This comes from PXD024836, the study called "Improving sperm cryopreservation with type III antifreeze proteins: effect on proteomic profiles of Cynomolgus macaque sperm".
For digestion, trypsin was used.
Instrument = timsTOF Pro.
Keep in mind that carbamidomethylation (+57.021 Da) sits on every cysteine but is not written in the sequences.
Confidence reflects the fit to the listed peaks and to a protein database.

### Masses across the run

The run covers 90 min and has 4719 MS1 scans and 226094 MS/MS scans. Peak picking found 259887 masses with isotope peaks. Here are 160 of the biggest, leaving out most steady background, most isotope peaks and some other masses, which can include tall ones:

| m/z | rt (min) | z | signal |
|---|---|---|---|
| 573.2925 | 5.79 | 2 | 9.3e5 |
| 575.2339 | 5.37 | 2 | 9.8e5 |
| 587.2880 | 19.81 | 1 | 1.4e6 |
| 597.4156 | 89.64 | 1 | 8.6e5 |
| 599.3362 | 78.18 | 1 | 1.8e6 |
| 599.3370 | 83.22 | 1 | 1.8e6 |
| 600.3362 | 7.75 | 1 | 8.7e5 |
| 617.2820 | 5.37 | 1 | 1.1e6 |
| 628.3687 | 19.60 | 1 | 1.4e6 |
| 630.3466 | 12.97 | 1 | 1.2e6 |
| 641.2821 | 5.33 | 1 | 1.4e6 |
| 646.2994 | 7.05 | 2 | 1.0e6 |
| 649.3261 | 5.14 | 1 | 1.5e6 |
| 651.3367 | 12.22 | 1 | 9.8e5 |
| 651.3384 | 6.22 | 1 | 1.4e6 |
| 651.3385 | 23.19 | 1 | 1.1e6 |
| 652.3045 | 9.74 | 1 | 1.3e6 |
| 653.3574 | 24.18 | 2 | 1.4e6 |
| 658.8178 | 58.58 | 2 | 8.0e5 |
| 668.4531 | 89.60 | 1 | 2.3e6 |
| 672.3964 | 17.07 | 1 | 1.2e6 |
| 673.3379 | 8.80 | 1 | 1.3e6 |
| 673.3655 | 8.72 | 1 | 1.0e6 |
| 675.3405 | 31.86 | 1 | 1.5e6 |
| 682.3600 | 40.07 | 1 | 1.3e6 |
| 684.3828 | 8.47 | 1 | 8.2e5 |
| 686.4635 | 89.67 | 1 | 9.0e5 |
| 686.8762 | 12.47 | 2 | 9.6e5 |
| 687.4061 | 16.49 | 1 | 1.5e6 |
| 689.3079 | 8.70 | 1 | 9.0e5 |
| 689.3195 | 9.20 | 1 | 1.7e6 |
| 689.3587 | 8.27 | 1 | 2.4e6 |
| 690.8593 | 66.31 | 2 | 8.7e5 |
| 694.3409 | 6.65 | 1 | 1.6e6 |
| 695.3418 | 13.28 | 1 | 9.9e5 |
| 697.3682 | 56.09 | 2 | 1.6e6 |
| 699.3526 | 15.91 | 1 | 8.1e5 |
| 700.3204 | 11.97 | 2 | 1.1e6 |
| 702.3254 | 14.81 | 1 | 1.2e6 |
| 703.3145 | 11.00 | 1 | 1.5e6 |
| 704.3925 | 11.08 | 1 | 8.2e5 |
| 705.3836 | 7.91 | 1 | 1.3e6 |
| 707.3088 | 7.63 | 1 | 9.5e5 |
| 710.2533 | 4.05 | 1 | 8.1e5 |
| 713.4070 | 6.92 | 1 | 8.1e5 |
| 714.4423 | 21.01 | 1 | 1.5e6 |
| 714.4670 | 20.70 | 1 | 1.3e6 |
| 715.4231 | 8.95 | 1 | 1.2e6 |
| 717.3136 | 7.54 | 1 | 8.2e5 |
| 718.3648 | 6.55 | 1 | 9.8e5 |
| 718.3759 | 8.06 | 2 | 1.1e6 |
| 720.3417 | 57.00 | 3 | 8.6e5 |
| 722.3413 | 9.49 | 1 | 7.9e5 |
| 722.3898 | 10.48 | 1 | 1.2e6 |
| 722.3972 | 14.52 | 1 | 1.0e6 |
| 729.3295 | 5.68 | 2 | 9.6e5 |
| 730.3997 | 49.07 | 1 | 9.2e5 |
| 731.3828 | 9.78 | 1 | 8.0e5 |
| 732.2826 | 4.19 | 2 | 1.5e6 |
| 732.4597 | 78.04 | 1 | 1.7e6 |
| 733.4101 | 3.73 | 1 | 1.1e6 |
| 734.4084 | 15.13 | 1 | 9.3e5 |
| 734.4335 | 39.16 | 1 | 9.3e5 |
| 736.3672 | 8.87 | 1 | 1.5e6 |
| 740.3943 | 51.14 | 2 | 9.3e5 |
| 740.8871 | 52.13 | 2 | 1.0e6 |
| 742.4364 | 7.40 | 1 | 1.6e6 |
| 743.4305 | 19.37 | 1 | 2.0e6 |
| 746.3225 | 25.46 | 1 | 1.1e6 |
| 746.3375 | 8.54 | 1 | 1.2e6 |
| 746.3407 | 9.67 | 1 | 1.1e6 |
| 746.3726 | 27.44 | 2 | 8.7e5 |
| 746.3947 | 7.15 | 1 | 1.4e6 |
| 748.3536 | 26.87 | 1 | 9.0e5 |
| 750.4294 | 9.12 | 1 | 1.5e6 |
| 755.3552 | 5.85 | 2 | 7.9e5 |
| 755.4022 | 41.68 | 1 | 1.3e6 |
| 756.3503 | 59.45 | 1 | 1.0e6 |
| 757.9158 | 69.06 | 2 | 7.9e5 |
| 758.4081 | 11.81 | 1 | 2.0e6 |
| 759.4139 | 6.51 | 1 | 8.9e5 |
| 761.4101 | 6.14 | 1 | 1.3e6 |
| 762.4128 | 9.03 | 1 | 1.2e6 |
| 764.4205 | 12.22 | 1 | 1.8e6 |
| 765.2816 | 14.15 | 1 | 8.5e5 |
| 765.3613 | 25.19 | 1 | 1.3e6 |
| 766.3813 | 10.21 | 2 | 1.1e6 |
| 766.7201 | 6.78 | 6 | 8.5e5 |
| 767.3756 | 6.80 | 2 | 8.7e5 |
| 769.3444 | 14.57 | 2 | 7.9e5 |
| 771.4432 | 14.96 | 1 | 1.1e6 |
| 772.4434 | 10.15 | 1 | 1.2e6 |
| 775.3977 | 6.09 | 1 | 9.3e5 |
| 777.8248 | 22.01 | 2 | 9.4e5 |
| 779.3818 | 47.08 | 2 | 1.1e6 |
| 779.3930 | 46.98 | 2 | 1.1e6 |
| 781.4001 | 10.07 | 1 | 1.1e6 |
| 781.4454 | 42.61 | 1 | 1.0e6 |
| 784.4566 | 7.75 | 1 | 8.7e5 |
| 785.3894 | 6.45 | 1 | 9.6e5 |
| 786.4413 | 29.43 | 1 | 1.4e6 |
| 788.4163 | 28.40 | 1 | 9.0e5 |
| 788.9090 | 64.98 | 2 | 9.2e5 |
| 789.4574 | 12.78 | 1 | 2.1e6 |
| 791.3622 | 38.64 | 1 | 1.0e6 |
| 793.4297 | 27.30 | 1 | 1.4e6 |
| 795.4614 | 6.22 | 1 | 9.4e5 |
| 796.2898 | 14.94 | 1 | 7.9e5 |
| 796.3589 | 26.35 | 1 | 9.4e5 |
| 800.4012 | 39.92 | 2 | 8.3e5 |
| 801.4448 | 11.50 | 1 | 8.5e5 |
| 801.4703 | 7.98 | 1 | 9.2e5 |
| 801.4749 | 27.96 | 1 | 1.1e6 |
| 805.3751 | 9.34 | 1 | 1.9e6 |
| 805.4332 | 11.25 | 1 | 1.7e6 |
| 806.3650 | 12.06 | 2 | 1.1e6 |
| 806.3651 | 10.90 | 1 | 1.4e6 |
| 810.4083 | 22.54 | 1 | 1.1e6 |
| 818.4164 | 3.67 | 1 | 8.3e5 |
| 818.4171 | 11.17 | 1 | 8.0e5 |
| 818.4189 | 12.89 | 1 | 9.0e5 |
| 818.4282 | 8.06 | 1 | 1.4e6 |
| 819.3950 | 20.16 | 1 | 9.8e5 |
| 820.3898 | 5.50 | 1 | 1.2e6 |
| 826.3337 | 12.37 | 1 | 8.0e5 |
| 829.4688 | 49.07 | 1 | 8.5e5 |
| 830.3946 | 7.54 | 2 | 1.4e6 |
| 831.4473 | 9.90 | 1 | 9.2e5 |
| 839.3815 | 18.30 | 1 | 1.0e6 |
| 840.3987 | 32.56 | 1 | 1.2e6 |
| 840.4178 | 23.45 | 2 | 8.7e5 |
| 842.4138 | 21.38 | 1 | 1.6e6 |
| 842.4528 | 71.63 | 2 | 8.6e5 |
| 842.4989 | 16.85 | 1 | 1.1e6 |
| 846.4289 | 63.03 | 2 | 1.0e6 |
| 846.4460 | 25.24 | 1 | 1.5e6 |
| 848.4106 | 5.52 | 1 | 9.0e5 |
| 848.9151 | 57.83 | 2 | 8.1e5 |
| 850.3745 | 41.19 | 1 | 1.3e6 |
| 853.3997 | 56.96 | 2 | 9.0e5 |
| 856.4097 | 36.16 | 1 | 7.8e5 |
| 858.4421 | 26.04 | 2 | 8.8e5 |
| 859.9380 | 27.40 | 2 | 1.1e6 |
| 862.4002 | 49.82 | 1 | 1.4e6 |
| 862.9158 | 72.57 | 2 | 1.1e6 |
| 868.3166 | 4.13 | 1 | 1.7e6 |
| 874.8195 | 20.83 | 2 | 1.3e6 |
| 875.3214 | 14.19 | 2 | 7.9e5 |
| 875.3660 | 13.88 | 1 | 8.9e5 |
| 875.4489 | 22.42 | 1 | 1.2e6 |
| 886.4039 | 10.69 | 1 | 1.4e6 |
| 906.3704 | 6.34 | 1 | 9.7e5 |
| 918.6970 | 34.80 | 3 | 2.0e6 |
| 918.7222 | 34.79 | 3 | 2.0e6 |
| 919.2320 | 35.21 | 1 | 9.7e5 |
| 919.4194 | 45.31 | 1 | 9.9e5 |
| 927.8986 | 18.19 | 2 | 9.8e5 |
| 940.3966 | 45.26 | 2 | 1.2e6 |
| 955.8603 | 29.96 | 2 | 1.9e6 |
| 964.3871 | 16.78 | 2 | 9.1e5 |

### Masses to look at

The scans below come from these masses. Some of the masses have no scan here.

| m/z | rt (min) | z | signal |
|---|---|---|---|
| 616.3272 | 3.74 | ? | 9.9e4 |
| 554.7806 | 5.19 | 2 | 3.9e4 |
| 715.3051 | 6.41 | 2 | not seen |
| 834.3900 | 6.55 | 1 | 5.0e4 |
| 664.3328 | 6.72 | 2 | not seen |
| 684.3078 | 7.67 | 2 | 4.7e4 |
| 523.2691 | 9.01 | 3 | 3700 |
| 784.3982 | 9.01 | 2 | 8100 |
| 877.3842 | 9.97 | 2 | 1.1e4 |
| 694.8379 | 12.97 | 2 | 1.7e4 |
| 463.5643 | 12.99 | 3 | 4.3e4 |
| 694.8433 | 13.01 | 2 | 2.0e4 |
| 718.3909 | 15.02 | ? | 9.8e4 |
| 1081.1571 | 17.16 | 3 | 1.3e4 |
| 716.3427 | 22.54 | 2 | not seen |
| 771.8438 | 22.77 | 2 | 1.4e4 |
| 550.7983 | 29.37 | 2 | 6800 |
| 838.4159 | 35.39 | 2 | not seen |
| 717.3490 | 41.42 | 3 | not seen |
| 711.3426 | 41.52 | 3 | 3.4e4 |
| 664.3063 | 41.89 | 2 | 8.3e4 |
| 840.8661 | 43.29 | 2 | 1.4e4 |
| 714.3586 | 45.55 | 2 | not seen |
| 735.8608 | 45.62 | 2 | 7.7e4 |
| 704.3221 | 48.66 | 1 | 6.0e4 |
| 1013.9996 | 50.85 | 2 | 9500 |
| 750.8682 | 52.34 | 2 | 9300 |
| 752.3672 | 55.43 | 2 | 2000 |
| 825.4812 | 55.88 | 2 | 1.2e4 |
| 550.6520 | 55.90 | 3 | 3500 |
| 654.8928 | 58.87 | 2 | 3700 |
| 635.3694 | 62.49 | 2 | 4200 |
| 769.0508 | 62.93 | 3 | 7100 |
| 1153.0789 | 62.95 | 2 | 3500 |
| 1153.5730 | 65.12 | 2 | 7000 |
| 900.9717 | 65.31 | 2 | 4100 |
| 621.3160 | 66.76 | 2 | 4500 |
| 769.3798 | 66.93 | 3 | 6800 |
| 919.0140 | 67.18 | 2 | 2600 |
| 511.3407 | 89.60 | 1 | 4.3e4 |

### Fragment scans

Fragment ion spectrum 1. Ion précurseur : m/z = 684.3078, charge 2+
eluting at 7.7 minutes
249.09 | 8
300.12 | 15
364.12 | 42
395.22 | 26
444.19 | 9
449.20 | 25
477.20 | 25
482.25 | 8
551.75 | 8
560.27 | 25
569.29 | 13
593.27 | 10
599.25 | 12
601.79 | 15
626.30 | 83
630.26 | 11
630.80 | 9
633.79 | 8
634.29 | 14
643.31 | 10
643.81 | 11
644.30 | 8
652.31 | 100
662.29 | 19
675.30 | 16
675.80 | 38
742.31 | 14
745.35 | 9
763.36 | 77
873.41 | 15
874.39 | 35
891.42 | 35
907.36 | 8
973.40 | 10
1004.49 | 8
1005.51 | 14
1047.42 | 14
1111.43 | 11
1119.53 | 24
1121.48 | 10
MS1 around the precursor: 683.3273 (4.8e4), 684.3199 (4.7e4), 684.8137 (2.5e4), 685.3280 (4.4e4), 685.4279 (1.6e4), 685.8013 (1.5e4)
Best match: TM(+15.99)DLQHGSSFTK
Match confidence: 99%
Other possibilities: none
Matched peaks: 249.09 = b2; 300.12 = b3-CH4SO; 364.12 = b3; 395.22 = y3; 449.20 = a4; 477.20 = b4; 482.25 = y4; 551.75 = y10-NH3²⁺; 560.27 = y10²⁺; 569.29 = y5; 601.79 = y11-CH4SO²⁺; 626.30 = y6; 633.79 = y11²⁺; 652.31 = precursor-CH4SO²⁺; 675.30 = precursor-H2O²⁺; 675.80 = precursor-NH3²⁺; 742.31 = b6; 745.35 = y7-H2O; 763.36 = y7; 873.41 = y8-H2O; 874.39 = y8-NH3; 891.42 = y8; 973.40 = b9; 1119.53 = y10

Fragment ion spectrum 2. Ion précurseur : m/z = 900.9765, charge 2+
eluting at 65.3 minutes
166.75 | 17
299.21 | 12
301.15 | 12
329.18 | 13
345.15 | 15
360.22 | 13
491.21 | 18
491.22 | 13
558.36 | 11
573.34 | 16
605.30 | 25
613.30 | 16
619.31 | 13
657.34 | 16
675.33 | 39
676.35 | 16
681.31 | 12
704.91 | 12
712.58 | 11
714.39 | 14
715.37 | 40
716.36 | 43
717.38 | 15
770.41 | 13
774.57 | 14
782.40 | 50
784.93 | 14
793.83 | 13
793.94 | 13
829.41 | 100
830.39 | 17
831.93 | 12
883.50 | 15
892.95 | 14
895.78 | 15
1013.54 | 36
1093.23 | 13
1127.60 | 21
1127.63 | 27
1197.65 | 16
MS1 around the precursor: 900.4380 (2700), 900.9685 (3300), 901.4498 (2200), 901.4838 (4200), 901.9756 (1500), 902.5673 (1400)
Best match: GSAIFQALLANPEGSGLR
Match confidence: 90%
Other possibilities: none
Matched peaks: 329.18 = b4; 657.34 = b7-H2O; 675.33 = b7; 715.37 = y7; 770.41 = b8-H2O; 784.93 = y15-NH3²⁺; 829.41 = y8; 883.50 = b9-H2O; 1013.54 = y10; 1197.65 = y12

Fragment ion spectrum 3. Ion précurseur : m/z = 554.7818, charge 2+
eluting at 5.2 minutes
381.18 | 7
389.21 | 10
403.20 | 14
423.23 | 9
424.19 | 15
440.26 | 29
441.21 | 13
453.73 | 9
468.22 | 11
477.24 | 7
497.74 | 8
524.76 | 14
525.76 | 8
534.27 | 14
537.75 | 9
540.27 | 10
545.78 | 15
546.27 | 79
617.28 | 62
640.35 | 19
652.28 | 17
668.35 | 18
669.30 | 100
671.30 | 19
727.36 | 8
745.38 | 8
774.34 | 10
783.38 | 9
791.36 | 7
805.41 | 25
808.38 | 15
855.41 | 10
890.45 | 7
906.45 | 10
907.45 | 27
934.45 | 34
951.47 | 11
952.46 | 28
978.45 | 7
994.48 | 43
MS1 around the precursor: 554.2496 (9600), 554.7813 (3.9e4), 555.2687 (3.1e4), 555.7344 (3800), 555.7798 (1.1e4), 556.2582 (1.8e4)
Best match: PSVRPMHER
Match confidence: 95%
Other possibilities: none
Matched peaks: 403.20 = b7²⁺; 423.23 = b4-NH3; 424.19 = y3-NH3; 440.26 = b4; 441.21 = y3; 453.73 = y7-H2O²⁺; 497.74 = y8-NH3²⁺; 545.78 = precursor-H2O²⁺; 546.27 = precursor-NH3²⁺; 640.35 = a6; 652.28 = y5-NH3; 668.35 = b6; 669.30 = y5; 805.41 = b7; 808.38 = y6-NH3; 906.45 = a8; 907.45 = y7-NH3; 934.45 = b8; 994.48 = y8-NH3

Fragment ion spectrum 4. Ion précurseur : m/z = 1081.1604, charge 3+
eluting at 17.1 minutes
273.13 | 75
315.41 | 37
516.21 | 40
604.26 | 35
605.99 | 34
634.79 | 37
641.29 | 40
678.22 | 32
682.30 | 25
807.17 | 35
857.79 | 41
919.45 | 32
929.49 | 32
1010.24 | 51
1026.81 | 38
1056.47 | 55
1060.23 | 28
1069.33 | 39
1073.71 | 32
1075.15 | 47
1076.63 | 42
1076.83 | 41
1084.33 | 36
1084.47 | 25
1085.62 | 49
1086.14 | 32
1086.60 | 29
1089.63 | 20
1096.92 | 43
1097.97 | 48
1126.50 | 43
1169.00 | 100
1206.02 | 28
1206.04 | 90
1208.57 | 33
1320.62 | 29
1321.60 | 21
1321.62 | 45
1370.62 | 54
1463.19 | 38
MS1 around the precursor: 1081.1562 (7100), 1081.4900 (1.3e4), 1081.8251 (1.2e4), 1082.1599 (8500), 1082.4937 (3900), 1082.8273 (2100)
Best match: unidentified

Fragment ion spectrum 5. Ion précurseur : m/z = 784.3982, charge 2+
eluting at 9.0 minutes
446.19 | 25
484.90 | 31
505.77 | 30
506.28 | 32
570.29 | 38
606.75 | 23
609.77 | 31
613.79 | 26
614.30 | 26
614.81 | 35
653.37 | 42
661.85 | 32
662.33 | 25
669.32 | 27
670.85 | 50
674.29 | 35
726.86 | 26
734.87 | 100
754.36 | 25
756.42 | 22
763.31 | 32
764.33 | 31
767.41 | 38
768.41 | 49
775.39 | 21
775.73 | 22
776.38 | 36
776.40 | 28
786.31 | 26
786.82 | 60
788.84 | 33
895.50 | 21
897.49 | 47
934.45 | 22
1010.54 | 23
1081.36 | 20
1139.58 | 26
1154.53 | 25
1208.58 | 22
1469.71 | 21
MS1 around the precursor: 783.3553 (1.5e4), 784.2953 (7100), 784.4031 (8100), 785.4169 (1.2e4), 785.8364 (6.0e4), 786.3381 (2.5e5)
Best match: VELSEDKNHEVLR
Match confidence: 99%
Other possibilities: none
Matched peaks: 505.77 = y8²⁺; 506.28 = y8²⁺ 13C; 570.29 = y9²⁺; 653.37 = y5; 661.85 = y11-NH3²⁺; 734.87 = y12²⁺; 767.41 = y6; 775.39 = precursor-H2O²⁺; 895.50 = y7; 1010.54 = y8; 1139.58 = y9; 1208.58 = y10-H2O

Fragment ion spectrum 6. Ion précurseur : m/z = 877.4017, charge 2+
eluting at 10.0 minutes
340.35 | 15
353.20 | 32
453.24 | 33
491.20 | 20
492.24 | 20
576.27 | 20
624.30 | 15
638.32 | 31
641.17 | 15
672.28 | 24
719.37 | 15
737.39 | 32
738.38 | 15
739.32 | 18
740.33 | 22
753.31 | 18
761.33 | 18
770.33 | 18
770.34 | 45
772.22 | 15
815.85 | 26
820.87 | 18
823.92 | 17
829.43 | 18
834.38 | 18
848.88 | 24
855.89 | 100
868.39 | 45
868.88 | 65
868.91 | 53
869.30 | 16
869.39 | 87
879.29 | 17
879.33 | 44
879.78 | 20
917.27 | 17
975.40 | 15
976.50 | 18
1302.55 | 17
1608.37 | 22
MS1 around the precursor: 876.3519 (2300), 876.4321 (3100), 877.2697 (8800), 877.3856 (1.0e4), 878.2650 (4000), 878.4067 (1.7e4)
Best match: VTHTGQVYDDGDYRK
Match confidence: 60%
Other possibilities: none
Matched peaks: 624.30 = b6; 638.32 = y5; 868.39 = y7; 868.91 = precursor-NH3²⁺

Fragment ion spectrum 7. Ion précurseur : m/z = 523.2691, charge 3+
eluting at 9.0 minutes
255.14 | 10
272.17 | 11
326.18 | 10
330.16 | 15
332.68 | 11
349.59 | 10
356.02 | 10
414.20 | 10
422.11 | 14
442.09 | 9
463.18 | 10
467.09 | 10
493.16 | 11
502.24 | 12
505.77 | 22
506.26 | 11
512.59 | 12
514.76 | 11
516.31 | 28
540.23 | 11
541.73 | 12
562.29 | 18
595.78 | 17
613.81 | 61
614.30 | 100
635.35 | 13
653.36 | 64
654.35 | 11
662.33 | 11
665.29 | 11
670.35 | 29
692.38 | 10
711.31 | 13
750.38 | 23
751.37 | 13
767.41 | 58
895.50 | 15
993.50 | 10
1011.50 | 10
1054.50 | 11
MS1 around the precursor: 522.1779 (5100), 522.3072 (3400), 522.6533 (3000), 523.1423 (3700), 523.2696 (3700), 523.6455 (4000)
The same neutral mass as scan 5, in a different charge state and at about the same time. The peaks in common include scan 5's y5, y6, y7 and y8²⁺.
Best match: VELSEDKNHEVLR
Match confidence: 99%
Other possibilities: none
Matched peaks: 330.16 = int(ELS); 505.77 = y8²⁺; 516.31 = y4; 613.81 = y10²⁺; 653.36 = y5; 670.35 = y11²⁺; 750.38 = y6-NH3; 767.41 = y6; 895.50 = y7; 993.50 = y8-NH3

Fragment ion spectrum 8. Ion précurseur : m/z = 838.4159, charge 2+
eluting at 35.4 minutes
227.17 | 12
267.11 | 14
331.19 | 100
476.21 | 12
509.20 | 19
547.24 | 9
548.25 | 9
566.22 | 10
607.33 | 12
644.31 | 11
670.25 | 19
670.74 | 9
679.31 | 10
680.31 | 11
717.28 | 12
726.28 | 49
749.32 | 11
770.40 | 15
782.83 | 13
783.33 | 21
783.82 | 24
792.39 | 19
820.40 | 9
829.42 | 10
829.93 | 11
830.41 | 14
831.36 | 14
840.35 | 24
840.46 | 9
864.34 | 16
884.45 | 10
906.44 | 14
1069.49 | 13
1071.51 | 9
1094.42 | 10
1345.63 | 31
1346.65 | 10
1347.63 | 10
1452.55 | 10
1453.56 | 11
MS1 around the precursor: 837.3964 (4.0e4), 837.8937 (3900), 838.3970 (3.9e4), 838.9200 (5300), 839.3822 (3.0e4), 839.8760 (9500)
Best match: HENQGILNYYIPSK
Match confidence: 99%
Other possibilities: none
Matched peaks: 227.17 = int(IL); 267.11 = b2; 331.19 = y3; 509.20 = b4; 566.22 = b5; 607.33 = y5; 679.31 = b6; 770.40 = y6; 792.39 = b7; 829.42 = precursor-H2O²⁺; 884.45 = y7; 906.44 = b8; 1069.49 = b9; 1345.63 = b11

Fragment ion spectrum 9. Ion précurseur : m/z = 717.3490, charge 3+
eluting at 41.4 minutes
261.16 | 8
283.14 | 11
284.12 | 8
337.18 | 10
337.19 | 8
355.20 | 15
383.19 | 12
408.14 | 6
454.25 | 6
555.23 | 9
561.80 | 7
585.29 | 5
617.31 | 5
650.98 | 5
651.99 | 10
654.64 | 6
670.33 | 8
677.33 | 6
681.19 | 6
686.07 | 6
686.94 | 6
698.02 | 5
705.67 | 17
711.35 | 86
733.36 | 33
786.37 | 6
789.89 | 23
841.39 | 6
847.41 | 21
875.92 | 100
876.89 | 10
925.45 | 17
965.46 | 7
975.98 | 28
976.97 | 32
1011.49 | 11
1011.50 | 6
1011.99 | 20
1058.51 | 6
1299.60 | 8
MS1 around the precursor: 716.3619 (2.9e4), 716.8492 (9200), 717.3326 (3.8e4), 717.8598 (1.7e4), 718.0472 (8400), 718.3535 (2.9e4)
Best match: QATVGDINTERPGMLDFTGK
Match confidence: 90%
Other possibilities: none
Matched peaks: 283.14 = b3-H2O; 284.12 = b3-NH3; 383.19 = b4-NH3; 555.23 = b6-NH3; 617.31 = y11-NH3²⁺; 650.98 = y18³⁺; 670.33 = b13²⁺; 711.35 = precursor-H2O³⁺; 733.36 = y13²⁺; 789.89 = y14²⁺; 841.39 = b16-NH3²⁺; 847.41 = y15²⁺; 875.92 = y16²⁺; 925.45 = y17²⁺; 965.46 = y9; 975.98 = y18²⁺; 1011.49 = b10-H2O; 1011.50 = y19²⁺

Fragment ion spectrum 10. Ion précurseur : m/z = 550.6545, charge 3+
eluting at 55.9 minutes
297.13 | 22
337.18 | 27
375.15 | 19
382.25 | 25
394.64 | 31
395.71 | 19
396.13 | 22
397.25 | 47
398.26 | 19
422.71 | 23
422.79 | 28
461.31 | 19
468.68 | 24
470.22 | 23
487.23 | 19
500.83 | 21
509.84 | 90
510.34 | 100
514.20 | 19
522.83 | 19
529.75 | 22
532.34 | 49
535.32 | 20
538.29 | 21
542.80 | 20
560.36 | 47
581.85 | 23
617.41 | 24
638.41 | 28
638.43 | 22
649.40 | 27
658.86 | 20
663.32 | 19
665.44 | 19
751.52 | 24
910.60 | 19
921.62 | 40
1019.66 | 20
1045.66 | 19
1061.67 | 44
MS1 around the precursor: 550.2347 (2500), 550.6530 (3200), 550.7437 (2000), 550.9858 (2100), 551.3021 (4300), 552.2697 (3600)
Best match: none found

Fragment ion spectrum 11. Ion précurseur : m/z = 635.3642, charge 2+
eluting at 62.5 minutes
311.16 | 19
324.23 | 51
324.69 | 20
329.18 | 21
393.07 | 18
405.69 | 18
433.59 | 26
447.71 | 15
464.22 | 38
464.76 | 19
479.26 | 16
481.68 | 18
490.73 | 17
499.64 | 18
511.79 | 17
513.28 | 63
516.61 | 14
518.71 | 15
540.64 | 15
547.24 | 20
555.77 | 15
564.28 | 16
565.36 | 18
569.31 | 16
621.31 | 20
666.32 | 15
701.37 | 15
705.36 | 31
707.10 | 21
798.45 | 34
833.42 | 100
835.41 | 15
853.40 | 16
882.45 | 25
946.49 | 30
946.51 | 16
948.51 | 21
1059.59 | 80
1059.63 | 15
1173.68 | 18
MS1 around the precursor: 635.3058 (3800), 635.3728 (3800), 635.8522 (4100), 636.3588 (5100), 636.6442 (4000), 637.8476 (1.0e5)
Best match: PLLLQQISAMR
Match confidence: 99%
Other possibilities: none
Matched peaks: 324.23 = b3; 329.18 = int(QIS); 464.22 = y4; 565.36 = b5; 705.36 = y6; 833.42 = y7; 946.51 = y8; 1059.59 = y9

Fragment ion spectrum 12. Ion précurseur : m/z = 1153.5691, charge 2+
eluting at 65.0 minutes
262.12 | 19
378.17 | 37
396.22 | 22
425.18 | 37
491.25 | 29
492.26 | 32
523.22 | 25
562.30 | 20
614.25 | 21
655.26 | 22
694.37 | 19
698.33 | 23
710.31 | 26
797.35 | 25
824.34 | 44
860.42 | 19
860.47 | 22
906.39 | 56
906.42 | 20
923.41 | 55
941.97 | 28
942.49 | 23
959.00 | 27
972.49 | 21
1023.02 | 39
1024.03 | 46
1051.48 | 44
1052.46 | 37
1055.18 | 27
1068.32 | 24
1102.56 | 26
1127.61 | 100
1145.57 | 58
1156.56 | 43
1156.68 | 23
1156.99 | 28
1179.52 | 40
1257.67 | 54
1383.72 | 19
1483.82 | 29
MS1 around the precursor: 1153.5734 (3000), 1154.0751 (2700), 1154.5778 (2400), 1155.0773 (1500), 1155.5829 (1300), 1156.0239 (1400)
Best match: NFYGGN(+0.98)GIVGAQGPLGAGIALACK
Match confidence: 70%
Other possibilities: none
Matched peaks: 262.12 = b2; 396.22 = int(QGPL); 425.18 = b3; 562.30 = y5; 824.34 = b8; 860.47 = y9; 906.39 = b9-NH3; 923.41 = b9; 1023.02 = y22²⁺; 1051.48 = b11; 1127.61 = y12; 1179.52 = b12; 1383.72 = y15

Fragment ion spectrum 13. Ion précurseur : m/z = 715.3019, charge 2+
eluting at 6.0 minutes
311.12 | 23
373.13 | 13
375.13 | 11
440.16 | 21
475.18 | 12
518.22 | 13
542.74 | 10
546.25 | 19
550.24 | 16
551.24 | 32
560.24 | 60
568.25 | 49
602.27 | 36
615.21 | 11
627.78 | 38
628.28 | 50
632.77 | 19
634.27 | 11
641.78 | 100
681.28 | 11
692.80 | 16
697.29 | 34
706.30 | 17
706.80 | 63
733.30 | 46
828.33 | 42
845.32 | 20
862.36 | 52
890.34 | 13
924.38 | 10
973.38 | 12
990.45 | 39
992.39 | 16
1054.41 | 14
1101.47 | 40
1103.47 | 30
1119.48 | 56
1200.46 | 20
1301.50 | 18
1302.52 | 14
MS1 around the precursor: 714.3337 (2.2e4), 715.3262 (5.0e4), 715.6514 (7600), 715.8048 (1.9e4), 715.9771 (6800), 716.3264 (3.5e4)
Best match: KTENEMEKEYE
Match confidence: 99%
Other possibilities: none
Matched peaks: 311.12 = y2; 373.13 = int(ENE); 375.13 = int(NEM); 440.16 = y3; 518.22 = int(EMEK); 550.24 = y4-H2O; 551.24 = b9-H2O²⁺; 560.24 = b9²⁺; 568.25 = y4; 602.27 = b5; 632.77 = b10-H2O²⁺; 641.78 = b10²⁺; 697.29 = y5; 706.30 = precursor-H2O²⁺; 706.80 = precursor-NH3²⁺; 733.30 = b6; 828.33 = y6; 845.32 = b7-NH3; 862.36 = b7; 990.45 = b8; 1054.41 = y8-NH3; 1101.47 = b9-H2O; 1119.48 = b9; 1200.46 = y9; 1301.50 = y10

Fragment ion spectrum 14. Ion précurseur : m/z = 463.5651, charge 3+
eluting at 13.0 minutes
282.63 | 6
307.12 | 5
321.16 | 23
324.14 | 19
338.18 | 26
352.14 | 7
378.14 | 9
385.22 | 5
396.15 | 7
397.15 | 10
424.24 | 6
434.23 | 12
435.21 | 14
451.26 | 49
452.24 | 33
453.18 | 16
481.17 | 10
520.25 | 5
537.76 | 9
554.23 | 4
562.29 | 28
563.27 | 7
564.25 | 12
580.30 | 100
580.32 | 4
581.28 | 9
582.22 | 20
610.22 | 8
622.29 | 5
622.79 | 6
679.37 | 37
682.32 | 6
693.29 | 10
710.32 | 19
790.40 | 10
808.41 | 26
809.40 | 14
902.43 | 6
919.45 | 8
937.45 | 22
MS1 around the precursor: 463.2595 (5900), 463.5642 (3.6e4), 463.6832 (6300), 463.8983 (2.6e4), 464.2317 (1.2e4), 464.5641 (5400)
Best match: KWHEEVEIYR
Match confidence: 99%
Other possibilities: none
Matched peaks: 282.63 = b4-NH3²⁺; 321.16 = y2-NH3; 324.14 = int(WH); 338.18 = y2; 378.14 = int(HEE-H2O); 396.15 = int(HEE); 424.24 = a3; 434.23 = b3-H2O; 435.21 = b3-NH3; 451.26 = y3; 453.18 = int(WHE); 537.76 = y8²⁺; 562.29 = y4-H2O; 563.27 = b4-H2O; 564.25 = b4-NH3; 580.30 = y4; 581.28 = b4; 582.22 = int(WHEE); 622.29 = y9-NH3²⁺; 622.79 = y9-NH3²⁺ 13C; 679.37 = y5; 682.32 = a5; 693.29 = b5-NH3; 710.32 = b5; 790.40 = y6-H2O; 808.41 = y6; 919.45 = y7-H2O; 937.45 = y7

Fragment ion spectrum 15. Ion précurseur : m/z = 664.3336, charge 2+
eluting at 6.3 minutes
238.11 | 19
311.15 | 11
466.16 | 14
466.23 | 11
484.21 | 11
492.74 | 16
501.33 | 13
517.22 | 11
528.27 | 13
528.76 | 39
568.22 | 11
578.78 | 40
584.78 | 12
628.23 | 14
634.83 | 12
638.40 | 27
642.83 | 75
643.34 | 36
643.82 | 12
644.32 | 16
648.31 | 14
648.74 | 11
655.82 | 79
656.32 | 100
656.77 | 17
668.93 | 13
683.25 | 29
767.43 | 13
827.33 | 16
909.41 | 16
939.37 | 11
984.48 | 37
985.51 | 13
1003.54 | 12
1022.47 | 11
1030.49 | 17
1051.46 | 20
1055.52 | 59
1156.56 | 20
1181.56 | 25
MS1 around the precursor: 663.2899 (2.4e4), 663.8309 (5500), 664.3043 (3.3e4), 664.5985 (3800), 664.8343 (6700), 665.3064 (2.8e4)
Best match: K(+43.01)TAGCEHQLLK
Match confidence: 85%
Other possibilities: none
Matched peaks: 492.74 = y8²⁺; 501.33 = y4; 528.27 = y9²⁺; 578.78 = y10²⁺; 638.40 = y5; 655.82 = precursor-NH3²⁺; 656.32 = precursor-NH3²⁺ 13C; 767.43 = y6; 827.33 = b7; 984.48 = y8; 1051.46 = b9-NH3; 1055.52 = y9; 1156.56 = y10; 1181.56 = b10

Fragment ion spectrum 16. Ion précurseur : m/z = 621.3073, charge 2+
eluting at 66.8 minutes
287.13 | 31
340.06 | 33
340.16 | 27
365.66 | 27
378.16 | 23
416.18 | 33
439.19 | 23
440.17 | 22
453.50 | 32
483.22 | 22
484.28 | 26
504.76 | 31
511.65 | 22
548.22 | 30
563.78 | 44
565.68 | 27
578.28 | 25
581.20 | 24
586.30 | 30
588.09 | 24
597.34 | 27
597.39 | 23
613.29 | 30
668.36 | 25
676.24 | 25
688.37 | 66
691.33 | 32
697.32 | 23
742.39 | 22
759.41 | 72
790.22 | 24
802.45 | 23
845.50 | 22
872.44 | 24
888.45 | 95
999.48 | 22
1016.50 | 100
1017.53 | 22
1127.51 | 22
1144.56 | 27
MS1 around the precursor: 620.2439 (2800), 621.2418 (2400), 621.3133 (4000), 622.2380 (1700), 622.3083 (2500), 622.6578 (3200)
Best match: PQQEAWVVER
Match confidence: 99%
Other possibilities: none
Matched peaks: 287.13 = y2-NH3; 483.22 = b4; 484.28 = y4-H2O; 563.78 = y9-H2O²⁺; 688.37 = y5; 759.41 = y6; 888.45 = y7; 999.48 = y8-NH3; 1016.50 = y8; 1144.56 = y9

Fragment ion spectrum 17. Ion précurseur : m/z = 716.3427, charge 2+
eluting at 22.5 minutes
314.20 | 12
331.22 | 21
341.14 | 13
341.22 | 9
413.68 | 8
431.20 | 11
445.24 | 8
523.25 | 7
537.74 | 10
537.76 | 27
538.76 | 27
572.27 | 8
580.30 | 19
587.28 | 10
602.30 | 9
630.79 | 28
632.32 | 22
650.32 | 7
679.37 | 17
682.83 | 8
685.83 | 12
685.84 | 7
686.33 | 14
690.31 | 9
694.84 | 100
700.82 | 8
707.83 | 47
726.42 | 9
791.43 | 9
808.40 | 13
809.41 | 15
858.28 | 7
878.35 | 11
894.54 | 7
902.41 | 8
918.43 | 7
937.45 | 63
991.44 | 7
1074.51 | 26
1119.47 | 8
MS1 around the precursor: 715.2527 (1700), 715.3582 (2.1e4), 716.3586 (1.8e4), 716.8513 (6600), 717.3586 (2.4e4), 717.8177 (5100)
Against scan 14, this peptide measures about 43.00 Da heavier. Recurring here: scan 14's y4, y5, y6, y7 and y8²⁺.
Best match: K(+43.01)WHEEVEIYR
Match confidence: 90%
Other possibilities: none
Matched peaks: 537.76 = y8²⁺; 538.76 = b8-H2O²⁺; 580.30 = y4; 630.79 = y9²⁺; 679.37 = y5; 707.83 = precursor-NH3²⁺; 808.40 = y6; 937.45 = y7; 1074.51 = y8

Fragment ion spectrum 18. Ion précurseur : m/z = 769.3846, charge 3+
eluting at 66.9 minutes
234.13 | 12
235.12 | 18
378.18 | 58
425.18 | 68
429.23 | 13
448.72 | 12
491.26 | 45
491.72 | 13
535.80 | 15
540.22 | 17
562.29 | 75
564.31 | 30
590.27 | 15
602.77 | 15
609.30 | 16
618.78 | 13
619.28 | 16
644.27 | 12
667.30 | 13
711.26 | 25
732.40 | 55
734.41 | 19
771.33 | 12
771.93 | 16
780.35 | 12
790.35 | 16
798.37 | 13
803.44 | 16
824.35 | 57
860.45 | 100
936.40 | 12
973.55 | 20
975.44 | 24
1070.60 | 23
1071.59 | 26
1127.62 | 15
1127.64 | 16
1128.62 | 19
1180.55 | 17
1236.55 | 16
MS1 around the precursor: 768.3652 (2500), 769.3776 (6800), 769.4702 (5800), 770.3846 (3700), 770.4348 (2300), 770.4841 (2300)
Best match: NFYGGN(+0.98)GIVGAQGPLGAGIALACK
Match confidence: 95%
Other possibilities: none
Matched peaks: 378.18 = y3; 425.18 = b3; 491.26 = y4; 535.80 = y11²⁺; 562.29 = y5; 564.31 = y12²⁺; 711.26 = b7; 732.40 = y7; 803.44 = y8; 824.35 = b8; 860.45 = y9; 973.55 = y10; 1070.60 = y11; 1127.62 = y12; 1128.62 = y12 13C; 1236.55 = b13

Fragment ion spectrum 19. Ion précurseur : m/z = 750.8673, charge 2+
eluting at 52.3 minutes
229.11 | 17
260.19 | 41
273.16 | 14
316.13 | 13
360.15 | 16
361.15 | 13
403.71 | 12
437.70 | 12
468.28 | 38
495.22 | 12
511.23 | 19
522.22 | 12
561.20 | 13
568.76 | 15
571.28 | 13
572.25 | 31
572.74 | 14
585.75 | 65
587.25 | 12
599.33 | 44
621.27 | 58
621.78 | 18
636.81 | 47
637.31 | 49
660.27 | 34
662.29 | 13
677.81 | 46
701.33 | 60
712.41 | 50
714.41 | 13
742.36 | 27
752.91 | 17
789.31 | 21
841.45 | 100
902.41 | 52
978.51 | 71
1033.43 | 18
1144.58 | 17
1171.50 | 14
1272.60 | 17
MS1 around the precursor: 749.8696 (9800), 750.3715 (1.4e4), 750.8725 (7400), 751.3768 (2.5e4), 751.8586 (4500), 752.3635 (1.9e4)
Best match: VEMYHEIMHALK
Match confidence: 99%
Other possibilities: none
Matched peaks: 229.11 = b2; 260.19 = y2; 360.15 = b3; 468.28 = y4; 511.23 = int(HEIM); 561.20 = int(EMYH); 571.28 = y9²⁺; 585.75 = b9²⁺; 599.33 = y5; 621.27 = b10²⁺; 636.81 = y10²⁺; 637.31 = y10²⁺ 13C; 660.27 = b5; 677.81 = b11²⁺; 701.33 = y11²⁺; 712.41 = y6; 742.36 = precursor-NH3²⁺; 789.31 = b6; 841.45 = y7; 902.41 = b7; 978.51 = y8; 1033.43 = b8; 1272.60 = y10

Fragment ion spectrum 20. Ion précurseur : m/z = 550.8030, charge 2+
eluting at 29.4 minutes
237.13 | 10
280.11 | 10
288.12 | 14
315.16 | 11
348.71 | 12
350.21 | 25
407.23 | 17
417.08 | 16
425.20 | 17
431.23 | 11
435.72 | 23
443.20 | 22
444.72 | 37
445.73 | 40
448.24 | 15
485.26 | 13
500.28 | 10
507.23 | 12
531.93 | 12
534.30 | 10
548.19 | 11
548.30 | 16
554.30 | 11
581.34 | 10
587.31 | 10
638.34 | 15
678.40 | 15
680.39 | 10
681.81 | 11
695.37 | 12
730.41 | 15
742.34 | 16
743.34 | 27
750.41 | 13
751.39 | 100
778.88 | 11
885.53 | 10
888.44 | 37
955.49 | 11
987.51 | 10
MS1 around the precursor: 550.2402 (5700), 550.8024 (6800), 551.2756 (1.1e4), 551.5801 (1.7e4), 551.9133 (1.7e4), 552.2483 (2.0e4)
Best match: IVHGFTLGEK
Match confidence: 99%
Other possibilities: none
Matched peaks: 315.16 = y3-H2O; 350.21 = b3; 407.23 = b4; 435.72 = y8-H2O²⁺; 443.20 = int(HGFT); 444.72 = y8²⁺; 485.26 = y9-H2O²⁺; 554.30 = b5; 750.41 = b7-H2O; 751.39 = y7; 888.44 = y8; 987.51 = y9

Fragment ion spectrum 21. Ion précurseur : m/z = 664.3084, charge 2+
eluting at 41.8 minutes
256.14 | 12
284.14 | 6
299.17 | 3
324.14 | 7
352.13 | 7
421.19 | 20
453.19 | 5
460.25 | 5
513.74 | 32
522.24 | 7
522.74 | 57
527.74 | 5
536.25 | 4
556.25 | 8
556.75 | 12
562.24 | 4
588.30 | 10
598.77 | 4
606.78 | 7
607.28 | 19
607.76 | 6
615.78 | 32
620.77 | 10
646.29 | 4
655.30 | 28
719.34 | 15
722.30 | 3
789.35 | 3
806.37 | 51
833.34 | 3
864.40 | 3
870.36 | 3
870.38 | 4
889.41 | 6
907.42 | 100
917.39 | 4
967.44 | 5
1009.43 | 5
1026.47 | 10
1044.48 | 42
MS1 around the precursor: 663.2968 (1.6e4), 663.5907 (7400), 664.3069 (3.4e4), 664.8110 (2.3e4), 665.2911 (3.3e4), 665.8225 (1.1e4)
Best match: PWHTSMQVADR
Match confidence: 99%
Other possibilities: none
Matched peaks: 256.14 = a2; 284.14 = b2; 299.17 = int(QVA); 324.14 = int(WH); 421.19 = b3; 460.25 = y4; 513.74 = y9-H2O²⁺; 522.24 = b4; 522.74 = y9²⁺; 588.30 = y5; 606.78 = y10-H2O²⁺; 615.78 = y10²⁺; 655.30 = precursor-H2O²⁺; 719.34 = y6; 722.30 = b6-H2O; 789.35 = y7-NH3; 806.37 = y7; 889.41 = y8-H2O; 907.42 = y8; 967.44 = b8; 1026.47 = y9-H2O; 1044.48 = y9

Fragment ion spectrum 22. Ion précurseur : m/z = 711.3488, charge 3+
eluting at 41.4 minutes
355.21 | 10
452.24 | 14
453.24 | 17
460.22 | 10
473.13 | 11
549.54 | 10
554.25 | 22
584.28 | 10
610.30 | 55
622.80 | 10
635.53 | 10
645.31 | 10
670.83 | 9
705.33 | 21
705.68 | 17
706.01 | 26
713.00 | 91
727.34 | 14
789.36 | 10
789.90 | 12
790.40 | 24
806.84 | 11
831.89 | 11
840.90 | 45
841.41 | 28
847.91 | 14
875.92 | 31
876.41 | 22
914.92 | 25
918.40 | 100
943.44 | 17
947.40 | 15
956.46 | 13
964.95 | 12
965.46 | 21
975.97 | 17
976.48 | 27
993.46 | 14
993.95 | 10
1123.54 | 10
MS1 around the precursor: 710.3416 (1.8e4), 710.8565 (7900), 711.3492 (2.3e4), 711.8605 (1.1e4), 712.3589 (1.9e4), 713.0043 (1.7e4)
Best match: QAT(-18.01)VGDINTERPGMLDFTGK
Match confidence: 25%
Other possibilities: none
Matched peaks: 452.24 = y4; 554.25 = b6; 584.28 = b11²⁺; 705.33 = precursor-H2O³⁺; 705.68 = precursor-NH3³⁺; 789.90 = y14²⁺; 831.89 = b16-H2O²⁺; 840.90 = b16²⁺; 875.92 = y16²⁺; 956.46 = b18-NH3²⁺; 964.95 = b18²⁺; 965.46 = y9; 993.46 = b19²⁺

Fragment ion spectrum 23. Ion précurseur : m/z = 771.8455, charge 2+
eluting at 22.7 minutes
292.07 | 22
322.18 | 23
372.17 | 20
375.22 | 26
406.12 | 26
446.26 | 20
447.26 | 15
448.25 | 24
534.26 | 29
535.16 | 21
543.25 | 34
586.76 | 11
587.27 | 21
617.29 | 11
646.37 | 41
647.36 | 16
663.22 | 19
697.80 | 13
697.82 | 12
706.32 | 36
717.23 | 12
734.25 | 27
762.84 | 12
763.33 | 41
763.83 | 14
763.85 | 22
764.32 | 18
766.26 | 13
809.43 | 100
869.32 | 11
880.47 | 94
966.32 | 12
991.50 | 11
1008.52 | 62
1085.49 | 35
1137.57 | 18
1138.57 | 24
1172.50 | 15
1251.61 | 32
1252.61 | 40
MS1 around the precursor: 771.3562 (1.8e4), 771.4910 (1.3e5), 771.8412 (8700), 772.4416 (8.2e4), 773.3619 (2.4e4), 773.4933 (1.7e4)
Best match: MCNEQAYSLAVEK
Match confidence: 99%
Other possibilities: none
Matched peaks: 292.07 = b2; 375.22 = y3; 406.12 = b3; 446.26 = y4; 535.16 = b4; 617.29 = y11-H2O²⁺; 646.37 = y6; 663.22 = b5; 697.82 = y12-NH3²⁺; 706.32 = y12²⁺; 717.23 = b6-NH3; 734.25 = b6; 762.84 = precursor-H2O²⁺; 763.33 = precursor-NH3²⁺; 809.43 = y7; 880.47 = y8; 966.32 = b8-H2O; 991.50 = y9-NH3; 1008.52 = y9; 1137.57 = y10; 1138.57 = y10 13C; 1251.61 = y11; 1252.61 = y11 13C

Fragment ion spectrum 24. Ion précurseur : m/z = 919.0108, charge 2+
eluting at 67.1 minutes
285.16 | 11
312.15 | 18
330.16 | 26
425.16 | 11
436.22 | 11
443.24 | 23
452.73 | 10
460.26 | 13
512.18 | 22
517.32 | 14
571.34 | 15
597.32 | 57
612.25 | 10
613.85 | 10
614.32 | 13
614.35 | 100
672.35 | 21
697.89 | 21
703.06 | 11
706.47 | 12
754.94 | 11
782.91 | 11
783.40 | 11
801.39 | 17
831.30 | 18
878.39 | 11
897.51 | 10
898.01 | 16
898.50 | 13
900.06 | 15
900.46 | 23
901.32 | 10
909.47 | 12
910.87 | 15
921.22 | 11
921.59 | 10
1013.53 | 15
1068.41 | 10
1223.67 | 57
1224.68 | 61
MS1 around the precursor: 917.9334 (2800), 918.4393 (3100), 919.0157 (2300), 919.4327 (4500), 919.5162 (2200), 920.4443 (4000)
Best match: DTIIK(+43.01)PLLVEPEGLEK
Match confidence: 35%
Other possibilities: none
Matched peaks: 312.15 = b3-H2O; 330.16 = b3; 443.24 = b4; 597.32 = b5-NH3; 614.35 = b5; 672.35 = y6; 697.89 = y12²⁺; 801.39 = y7; 900.46 = y8; 1013.53 = y9; 1223.67 = y11; 1224.68 = y11 13C

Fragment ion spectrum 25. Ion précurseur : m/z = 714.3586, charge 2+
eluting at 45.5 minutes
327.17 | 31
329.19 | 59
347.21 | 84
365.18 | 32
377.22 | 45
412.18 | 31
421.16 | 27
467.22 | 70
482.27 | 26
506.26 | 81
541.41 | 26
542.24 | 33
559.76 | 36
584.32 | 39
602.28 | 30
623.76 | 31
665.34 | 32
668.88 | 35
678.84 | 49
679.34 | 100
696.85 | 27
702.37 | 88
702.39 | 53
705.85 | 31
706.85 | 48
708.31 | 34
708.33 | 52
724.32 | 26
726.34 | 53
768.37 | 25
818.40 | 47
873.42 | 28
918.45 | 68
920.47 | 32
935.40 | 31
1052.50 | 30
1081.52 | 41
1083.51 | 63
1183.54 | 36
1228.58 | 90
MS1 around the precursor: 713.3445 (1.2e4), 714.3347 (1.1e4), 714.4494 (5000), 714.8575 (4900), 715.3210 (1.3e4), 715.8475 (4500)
Best match: AKFYTDPVEMVK
Match confidence: 99%
Other possibilities: none
Matched peaks: 329.19 = b3-H2O; 347.21 = b3; 377.22 = y3; 412.18 = int(FYT); 506.26 = y4; 678.84 = y11²⁺; 702.39 = y6; 705.85 = precursor-NH3²⁺; 708.33 = b6-H2O; 726.34 = b6; 918.45 = y8; 1081.52 = y9; 1228.58 = y10

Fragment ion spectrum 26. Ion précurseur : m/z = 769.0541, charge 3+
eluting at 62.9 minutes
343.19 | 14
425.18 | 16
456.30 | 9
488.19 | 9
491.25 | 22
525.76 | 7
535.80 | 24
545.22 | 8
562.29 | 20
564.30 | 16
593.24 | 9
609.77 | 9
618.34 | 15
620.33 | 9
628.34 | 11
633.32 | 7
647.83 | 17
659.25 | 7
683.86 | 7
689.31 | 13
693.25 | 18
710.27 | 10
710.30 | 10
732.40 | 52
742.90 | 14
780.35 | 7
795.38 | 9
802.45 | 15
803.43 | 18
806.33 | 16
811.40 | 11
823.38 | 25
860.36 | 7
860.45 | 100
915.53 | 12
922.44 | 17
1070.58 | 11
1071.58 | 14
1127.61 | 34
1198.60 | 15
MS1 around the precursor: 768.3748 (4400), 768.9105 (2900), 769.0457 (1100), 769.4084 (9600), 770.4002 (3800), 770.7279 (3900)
Against scan 18, this peptide measures about 0.99 Da lighter. Recurring here: that scan's y5, y7, y8, y9, y11, y11²⁺, y12 and y12²⁺. Shifted by that mass: scan 18's b8 to 823.38.
Best match: NFYGGNGIVGAQGPLGAGIALACK
Match confidence: 99%
Other possibilities: none
Matched peaks: 425.18 = b3; 491.25 = y4; 535.80 = y11²⁺; 562.29 = y5; 564.30 = y12²⁺; 628.34 = y13²⁺; 683.86 = y15-NH3²⁺; 693.25 = b7-NH3; 710.30 = b7; 732.40 = y7; 803.43 = y8; 806.33 = b8-NH3; 823.38 = b8; 860.45 = y9; 922.44 = b9; 1070.58 = y11; 1071.58 = y11 13C; 1127.61 = y12

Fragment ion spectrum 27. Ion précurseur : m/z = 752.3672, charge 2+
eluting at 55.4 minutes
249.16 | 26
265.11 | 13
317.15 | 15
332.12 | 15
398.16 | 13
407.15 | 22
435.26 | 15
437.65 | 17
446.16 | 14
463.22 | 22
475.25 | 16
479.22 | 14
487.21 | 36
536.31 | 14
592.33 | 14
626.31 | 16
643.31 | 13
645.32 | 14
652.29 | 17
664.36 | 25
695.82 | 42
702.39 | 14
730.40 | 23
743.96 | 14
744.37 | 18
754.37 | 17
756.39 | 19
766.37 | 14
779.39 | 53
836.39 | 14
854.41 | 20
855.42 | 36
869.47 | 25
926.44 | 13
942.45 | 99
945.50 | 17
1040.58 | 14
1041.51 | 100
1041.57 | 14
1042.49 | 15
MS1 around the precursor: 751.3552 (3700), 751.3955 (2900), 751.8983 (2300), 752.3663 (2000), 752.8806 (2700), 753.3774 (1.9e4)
Best match: ISN(+0.98)FVYDQFIEK
Match confidence: 90%
Other possibilities: none
Matched peaks: 463.22 = b4; 536.31 = y4; 643.31 = y10-H2O²⁺; 664.36 = y5; 695.82 = y11²⁺; 779.39 = y6; 942.45 = y7; 1041.51 = y8

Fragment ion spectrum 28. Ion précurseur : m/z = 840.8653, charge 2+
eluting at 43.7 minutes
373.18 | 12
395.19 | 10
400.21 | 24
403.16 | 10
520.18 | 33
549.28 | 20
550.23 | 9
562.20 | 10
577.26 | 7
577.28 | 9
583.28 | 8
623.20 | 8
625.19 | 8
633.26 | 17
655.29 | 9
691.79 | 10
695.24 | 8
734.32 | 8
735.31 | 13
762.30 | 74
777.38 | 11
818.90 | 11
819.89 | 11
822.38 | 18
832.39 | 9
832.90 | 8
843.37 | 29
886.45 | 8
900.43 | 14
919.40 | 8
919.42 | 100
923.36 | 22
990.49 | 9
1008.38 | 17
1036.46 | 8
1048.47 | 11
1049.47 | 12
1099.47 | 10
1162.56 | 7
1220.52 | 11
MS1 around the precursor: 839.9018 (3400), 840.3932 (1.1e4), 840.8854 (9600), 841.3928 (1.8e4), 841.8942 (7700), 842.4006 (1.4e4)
Best match: PDFCLEPPYTGPCK
Match confidence: 90%
Other possibilities: none
Matched peaks: 403.16 = int(CLE); 520.18 = b4; 550.23 = int(FCLE); 633.26 = b5; 762.30 = b6; 822.38 = y7; 919.42 = y8; 1048.47 = y9; 1049.47 = y9 13C; 1220.52 = b10

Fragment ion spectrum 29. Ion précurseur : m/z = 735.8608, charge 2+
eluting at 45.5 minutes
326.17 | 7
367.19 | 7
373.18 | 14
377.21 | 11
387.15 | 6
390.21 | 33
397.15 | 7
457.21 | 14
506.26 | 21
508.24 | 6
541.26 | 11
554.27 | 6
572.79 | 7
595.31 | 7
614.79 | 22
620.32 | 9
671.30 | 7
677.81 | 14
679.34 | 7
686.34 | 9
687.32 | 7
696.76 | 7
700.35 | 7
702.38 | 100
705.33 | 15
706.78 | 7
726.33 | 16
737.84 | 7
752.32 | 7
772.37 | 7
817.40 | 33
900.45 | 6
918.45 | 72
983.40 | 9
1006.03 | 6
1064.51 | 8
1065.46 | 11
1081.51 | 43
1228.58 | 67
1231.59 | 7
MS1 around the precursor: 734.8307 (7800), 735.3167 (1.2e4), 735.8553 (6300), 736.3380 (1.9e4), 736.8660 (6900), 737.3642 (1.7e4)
Against scan 25, this peptide measures about 43.00 Da heavier. Recurring here: scan 25's y3, y4, y6, y8, y9 and y10. Shifted by that mass, divided by the ion's charge: that scan's b3 to 390.21, y11²⁺ to 700.35.
Best match: AK(+43.01)FYTDPVEMVK
Match confidence: 90%
Other possibilities: none
Matched peaks: 373.18 = b3-NH3; 377.21 = y3; 390.21 = b3; 457.21 = int(PVEM); 506.26 = y4; 541.26 = y9²⁺; 614.79 = y10²⁺; 700.35 = y11²⁺; 702.38 = y6; 752.32 = b6-NH3; 817.40 = y7; 900.45 = y8-H2O; 918.45 = y8; 1064.51 = y9-NH3; 1081.51 = y9; 1228.58 = y10

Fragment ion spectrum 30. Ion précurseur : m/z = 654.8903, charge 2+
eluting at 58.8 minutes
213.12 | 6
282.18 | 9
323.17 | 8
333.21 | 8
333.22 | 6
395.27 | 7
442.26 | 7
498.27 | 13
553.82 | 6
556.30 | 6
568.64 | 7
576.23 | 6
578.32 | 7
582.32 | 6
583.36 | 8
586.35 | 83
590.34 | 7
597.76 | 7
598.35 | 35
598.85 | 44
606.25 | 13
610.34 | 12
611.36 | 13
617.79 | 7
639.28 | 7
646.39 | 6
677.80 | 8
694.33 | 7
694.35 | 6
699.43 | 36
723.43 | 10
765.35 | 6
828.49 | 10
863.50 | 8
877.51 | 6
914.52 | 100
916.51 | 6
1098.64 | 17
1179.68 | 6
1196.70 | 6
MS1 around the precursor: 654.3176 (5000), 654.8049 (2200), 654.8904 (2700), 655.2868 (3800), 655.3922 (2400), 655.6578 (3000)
Best match: LPAISQIPGVSVK
Match confidence: 99%
Other possibilities: none
Matched peaks: 282.18 = b3; 333.21 = y3; 442.26 = int(ISQI); 586.35 = y6; 598.35 = y12²⁺; 598.85 = y12²⁺ 13C; 699.43 = y7; 723.43 = b7; 877.51 = b9; 914.52 = y9; 1098.64 = y11

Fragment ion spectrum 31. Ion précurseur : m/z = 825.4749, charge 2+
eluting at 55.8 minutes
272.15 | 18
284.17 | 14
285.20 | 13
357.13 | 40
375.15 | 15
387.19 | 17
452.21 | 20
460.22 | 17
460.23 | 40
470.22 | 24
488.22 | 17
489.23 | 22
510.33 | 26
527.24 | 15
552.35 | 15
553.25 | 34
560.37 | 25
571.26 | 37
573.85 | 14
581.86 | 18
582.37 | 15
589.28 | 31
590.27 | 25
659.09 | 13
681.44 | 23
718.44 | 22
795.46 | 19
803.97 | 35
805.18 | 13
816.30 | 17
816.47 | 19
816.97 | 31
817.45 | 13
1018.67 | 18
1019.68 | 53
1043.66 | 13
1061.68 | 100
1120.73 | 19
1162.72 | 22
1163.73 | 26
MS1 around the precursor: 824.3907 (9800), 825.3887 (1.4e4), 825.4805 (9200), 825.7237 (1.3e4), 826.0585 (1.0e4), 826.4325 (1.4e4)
Best match: TDTGLTPGLLK(+43.01)ILHK
Match confidence: 40%
Other possibilities: none
Matched peaks: 284.17 = y2; 357.13 = b4-H2O; 375.15 = b4; 387.19 = int(DTGL); 460.23 = a5; 470.22 = b5-H2O; 488.22 = b5; 510.33 = y4; 552.35 = int(PGLLK(+43.01)); 571.26 = b6-H2O; 581.86 = y10²⁺; 589.28 = b6; 681.44 = y5; 816.47 = precursor-H2O²⁺; 816.97 = precursor-NH3²⁺; 1061.68 = y9; 1162.72 = y10; 1163.73 = y10 13C

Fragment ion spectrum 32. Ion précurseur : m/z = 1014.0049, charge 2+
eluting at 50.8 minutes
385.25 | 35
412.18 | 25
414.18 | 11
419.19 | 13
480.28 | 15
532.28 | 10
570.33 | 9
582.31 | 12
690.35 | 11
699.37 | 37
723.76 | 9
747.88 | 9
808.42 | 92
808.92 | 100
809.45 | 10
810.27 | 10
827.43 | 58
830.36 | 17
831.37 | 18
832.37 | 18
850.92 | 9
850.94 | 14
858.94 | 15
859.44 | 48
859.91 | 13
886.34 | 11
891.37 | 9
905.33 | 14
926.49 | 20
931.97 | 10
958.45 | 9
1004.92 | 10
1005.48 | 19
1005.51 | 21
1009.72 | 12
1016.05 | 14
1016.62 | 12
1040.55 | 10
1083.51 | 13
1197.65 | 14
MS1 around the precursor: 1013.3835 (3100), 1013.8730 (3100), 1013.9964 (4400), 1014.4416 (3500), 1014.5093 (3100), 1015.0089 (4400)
Best match: FYTPTGYGTLVQEGGAPIR
Match confidence: 90%
Other possibilities: none
Matched peaks: 385.25 = y3; 412.18 = b3; 419.19 = int(PTGY); 570.33 = y6; 699.37 = y7; 808.42 = y16²⁺; 808.92 = y16²⁺ 13C; 827.43 = y8; 830.36 = b7; 831.37 = b7 13C; 832.37 = b7 13C2; 858.94 = y17²⁺; 926.49 = y9; 931.97 = y18-NH3²⁺; 1005.48 = precursor-NH3²⁺; 1083.51 = b10-H2O; 1197.65 = y12

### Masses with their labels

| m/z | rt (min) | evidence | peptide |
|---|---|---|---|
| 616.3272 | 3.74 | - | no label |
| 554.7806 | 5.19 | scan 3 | PSVRPMHER |
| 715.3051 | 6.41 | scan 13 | KTENEMEKEYE |
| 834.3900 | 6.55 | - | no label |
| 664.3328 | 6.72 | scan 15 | K(+43.01)TAGCEHQLLK |
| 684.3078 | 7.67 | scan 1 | TM(+15.99)DLQHGSSFTK |
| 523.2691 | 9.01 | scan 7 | VELSEDKNHEVLR |
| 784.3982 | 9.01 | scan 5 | VELSEDKNHEVLR |
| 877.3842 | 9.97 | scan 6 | VTHTGQVYDDGDYRK (uncertain) |
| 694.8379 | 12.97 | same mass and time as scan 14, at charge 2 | KWHEEVEIYR |
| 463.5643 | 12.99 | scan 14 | KWHEEVEIYR |
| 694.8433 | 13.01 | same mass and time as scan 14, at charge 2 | KWHEEVEIYR |
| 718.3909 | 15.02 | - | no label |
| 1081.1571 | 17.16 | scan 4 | no label |
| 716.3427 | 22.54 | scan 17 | K(+43.01)WHEEVEIYR |
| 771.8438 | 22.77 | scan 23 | MCNEQAYSLAVEK |
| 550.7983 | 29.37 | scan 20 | IVHGFTLGEK |
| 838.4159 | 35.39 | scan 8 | HENQGILNYYIPSK |
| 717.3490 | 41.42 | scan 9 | QATVGDINTERPGMLDFTGK |
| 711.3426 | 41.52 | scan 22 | QAT(-18.01)VGDINTERPGMLDFTGK (only a guess) |
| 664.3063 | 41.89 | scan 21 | PWHTSMQVADR |
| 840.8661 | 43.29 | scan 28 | PDFCLEPPYTGPCK |
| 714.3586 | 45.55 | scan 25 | AKFYTDPVEMVK |
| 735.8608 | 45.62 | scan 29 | AK(+43.01)FYTDPVEMVK |
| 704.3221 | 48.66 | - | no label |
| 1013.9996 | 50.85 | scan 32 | FYTPTGYGTLVQEGGAPIR |
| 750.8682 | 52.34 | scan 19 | VEMYHEIMHALK |
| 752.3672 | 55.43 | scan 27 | ISN(+0.98)FVYDQFIEK |
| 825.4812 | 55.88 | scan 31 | TDTGLTPGLLK(+43.01)ILHK (only a guess) |
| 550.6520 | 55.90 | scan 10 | no label |
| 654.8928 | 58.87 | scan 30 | LPAISQIPGVSVK |
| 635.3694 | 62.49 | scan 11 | PLLLQQISAMR |
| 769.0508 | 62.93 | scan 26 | NFYGGNGIVGAQGPLGAGIALACK |
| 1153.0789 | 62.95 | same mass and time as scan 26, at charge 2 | NFYGGNGIVGAQGPLGAGIALACK |
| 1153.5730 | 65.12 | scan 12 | NFYGGN(+0.98)GIVGAQGPLGAGIALACK (uncertain) |
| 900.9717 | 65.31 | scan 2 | GSAIFQALLANPEGSGLR |
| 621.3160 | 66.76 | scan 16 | PQQEAWVVER |
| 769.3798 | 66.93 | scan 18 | NFYGGN(+0.98)GIVGAQGPLGAGIALACK |
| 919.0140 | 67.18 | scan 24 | DTIIK(+43.01)PLLVEPEGLEK (only a guess) |
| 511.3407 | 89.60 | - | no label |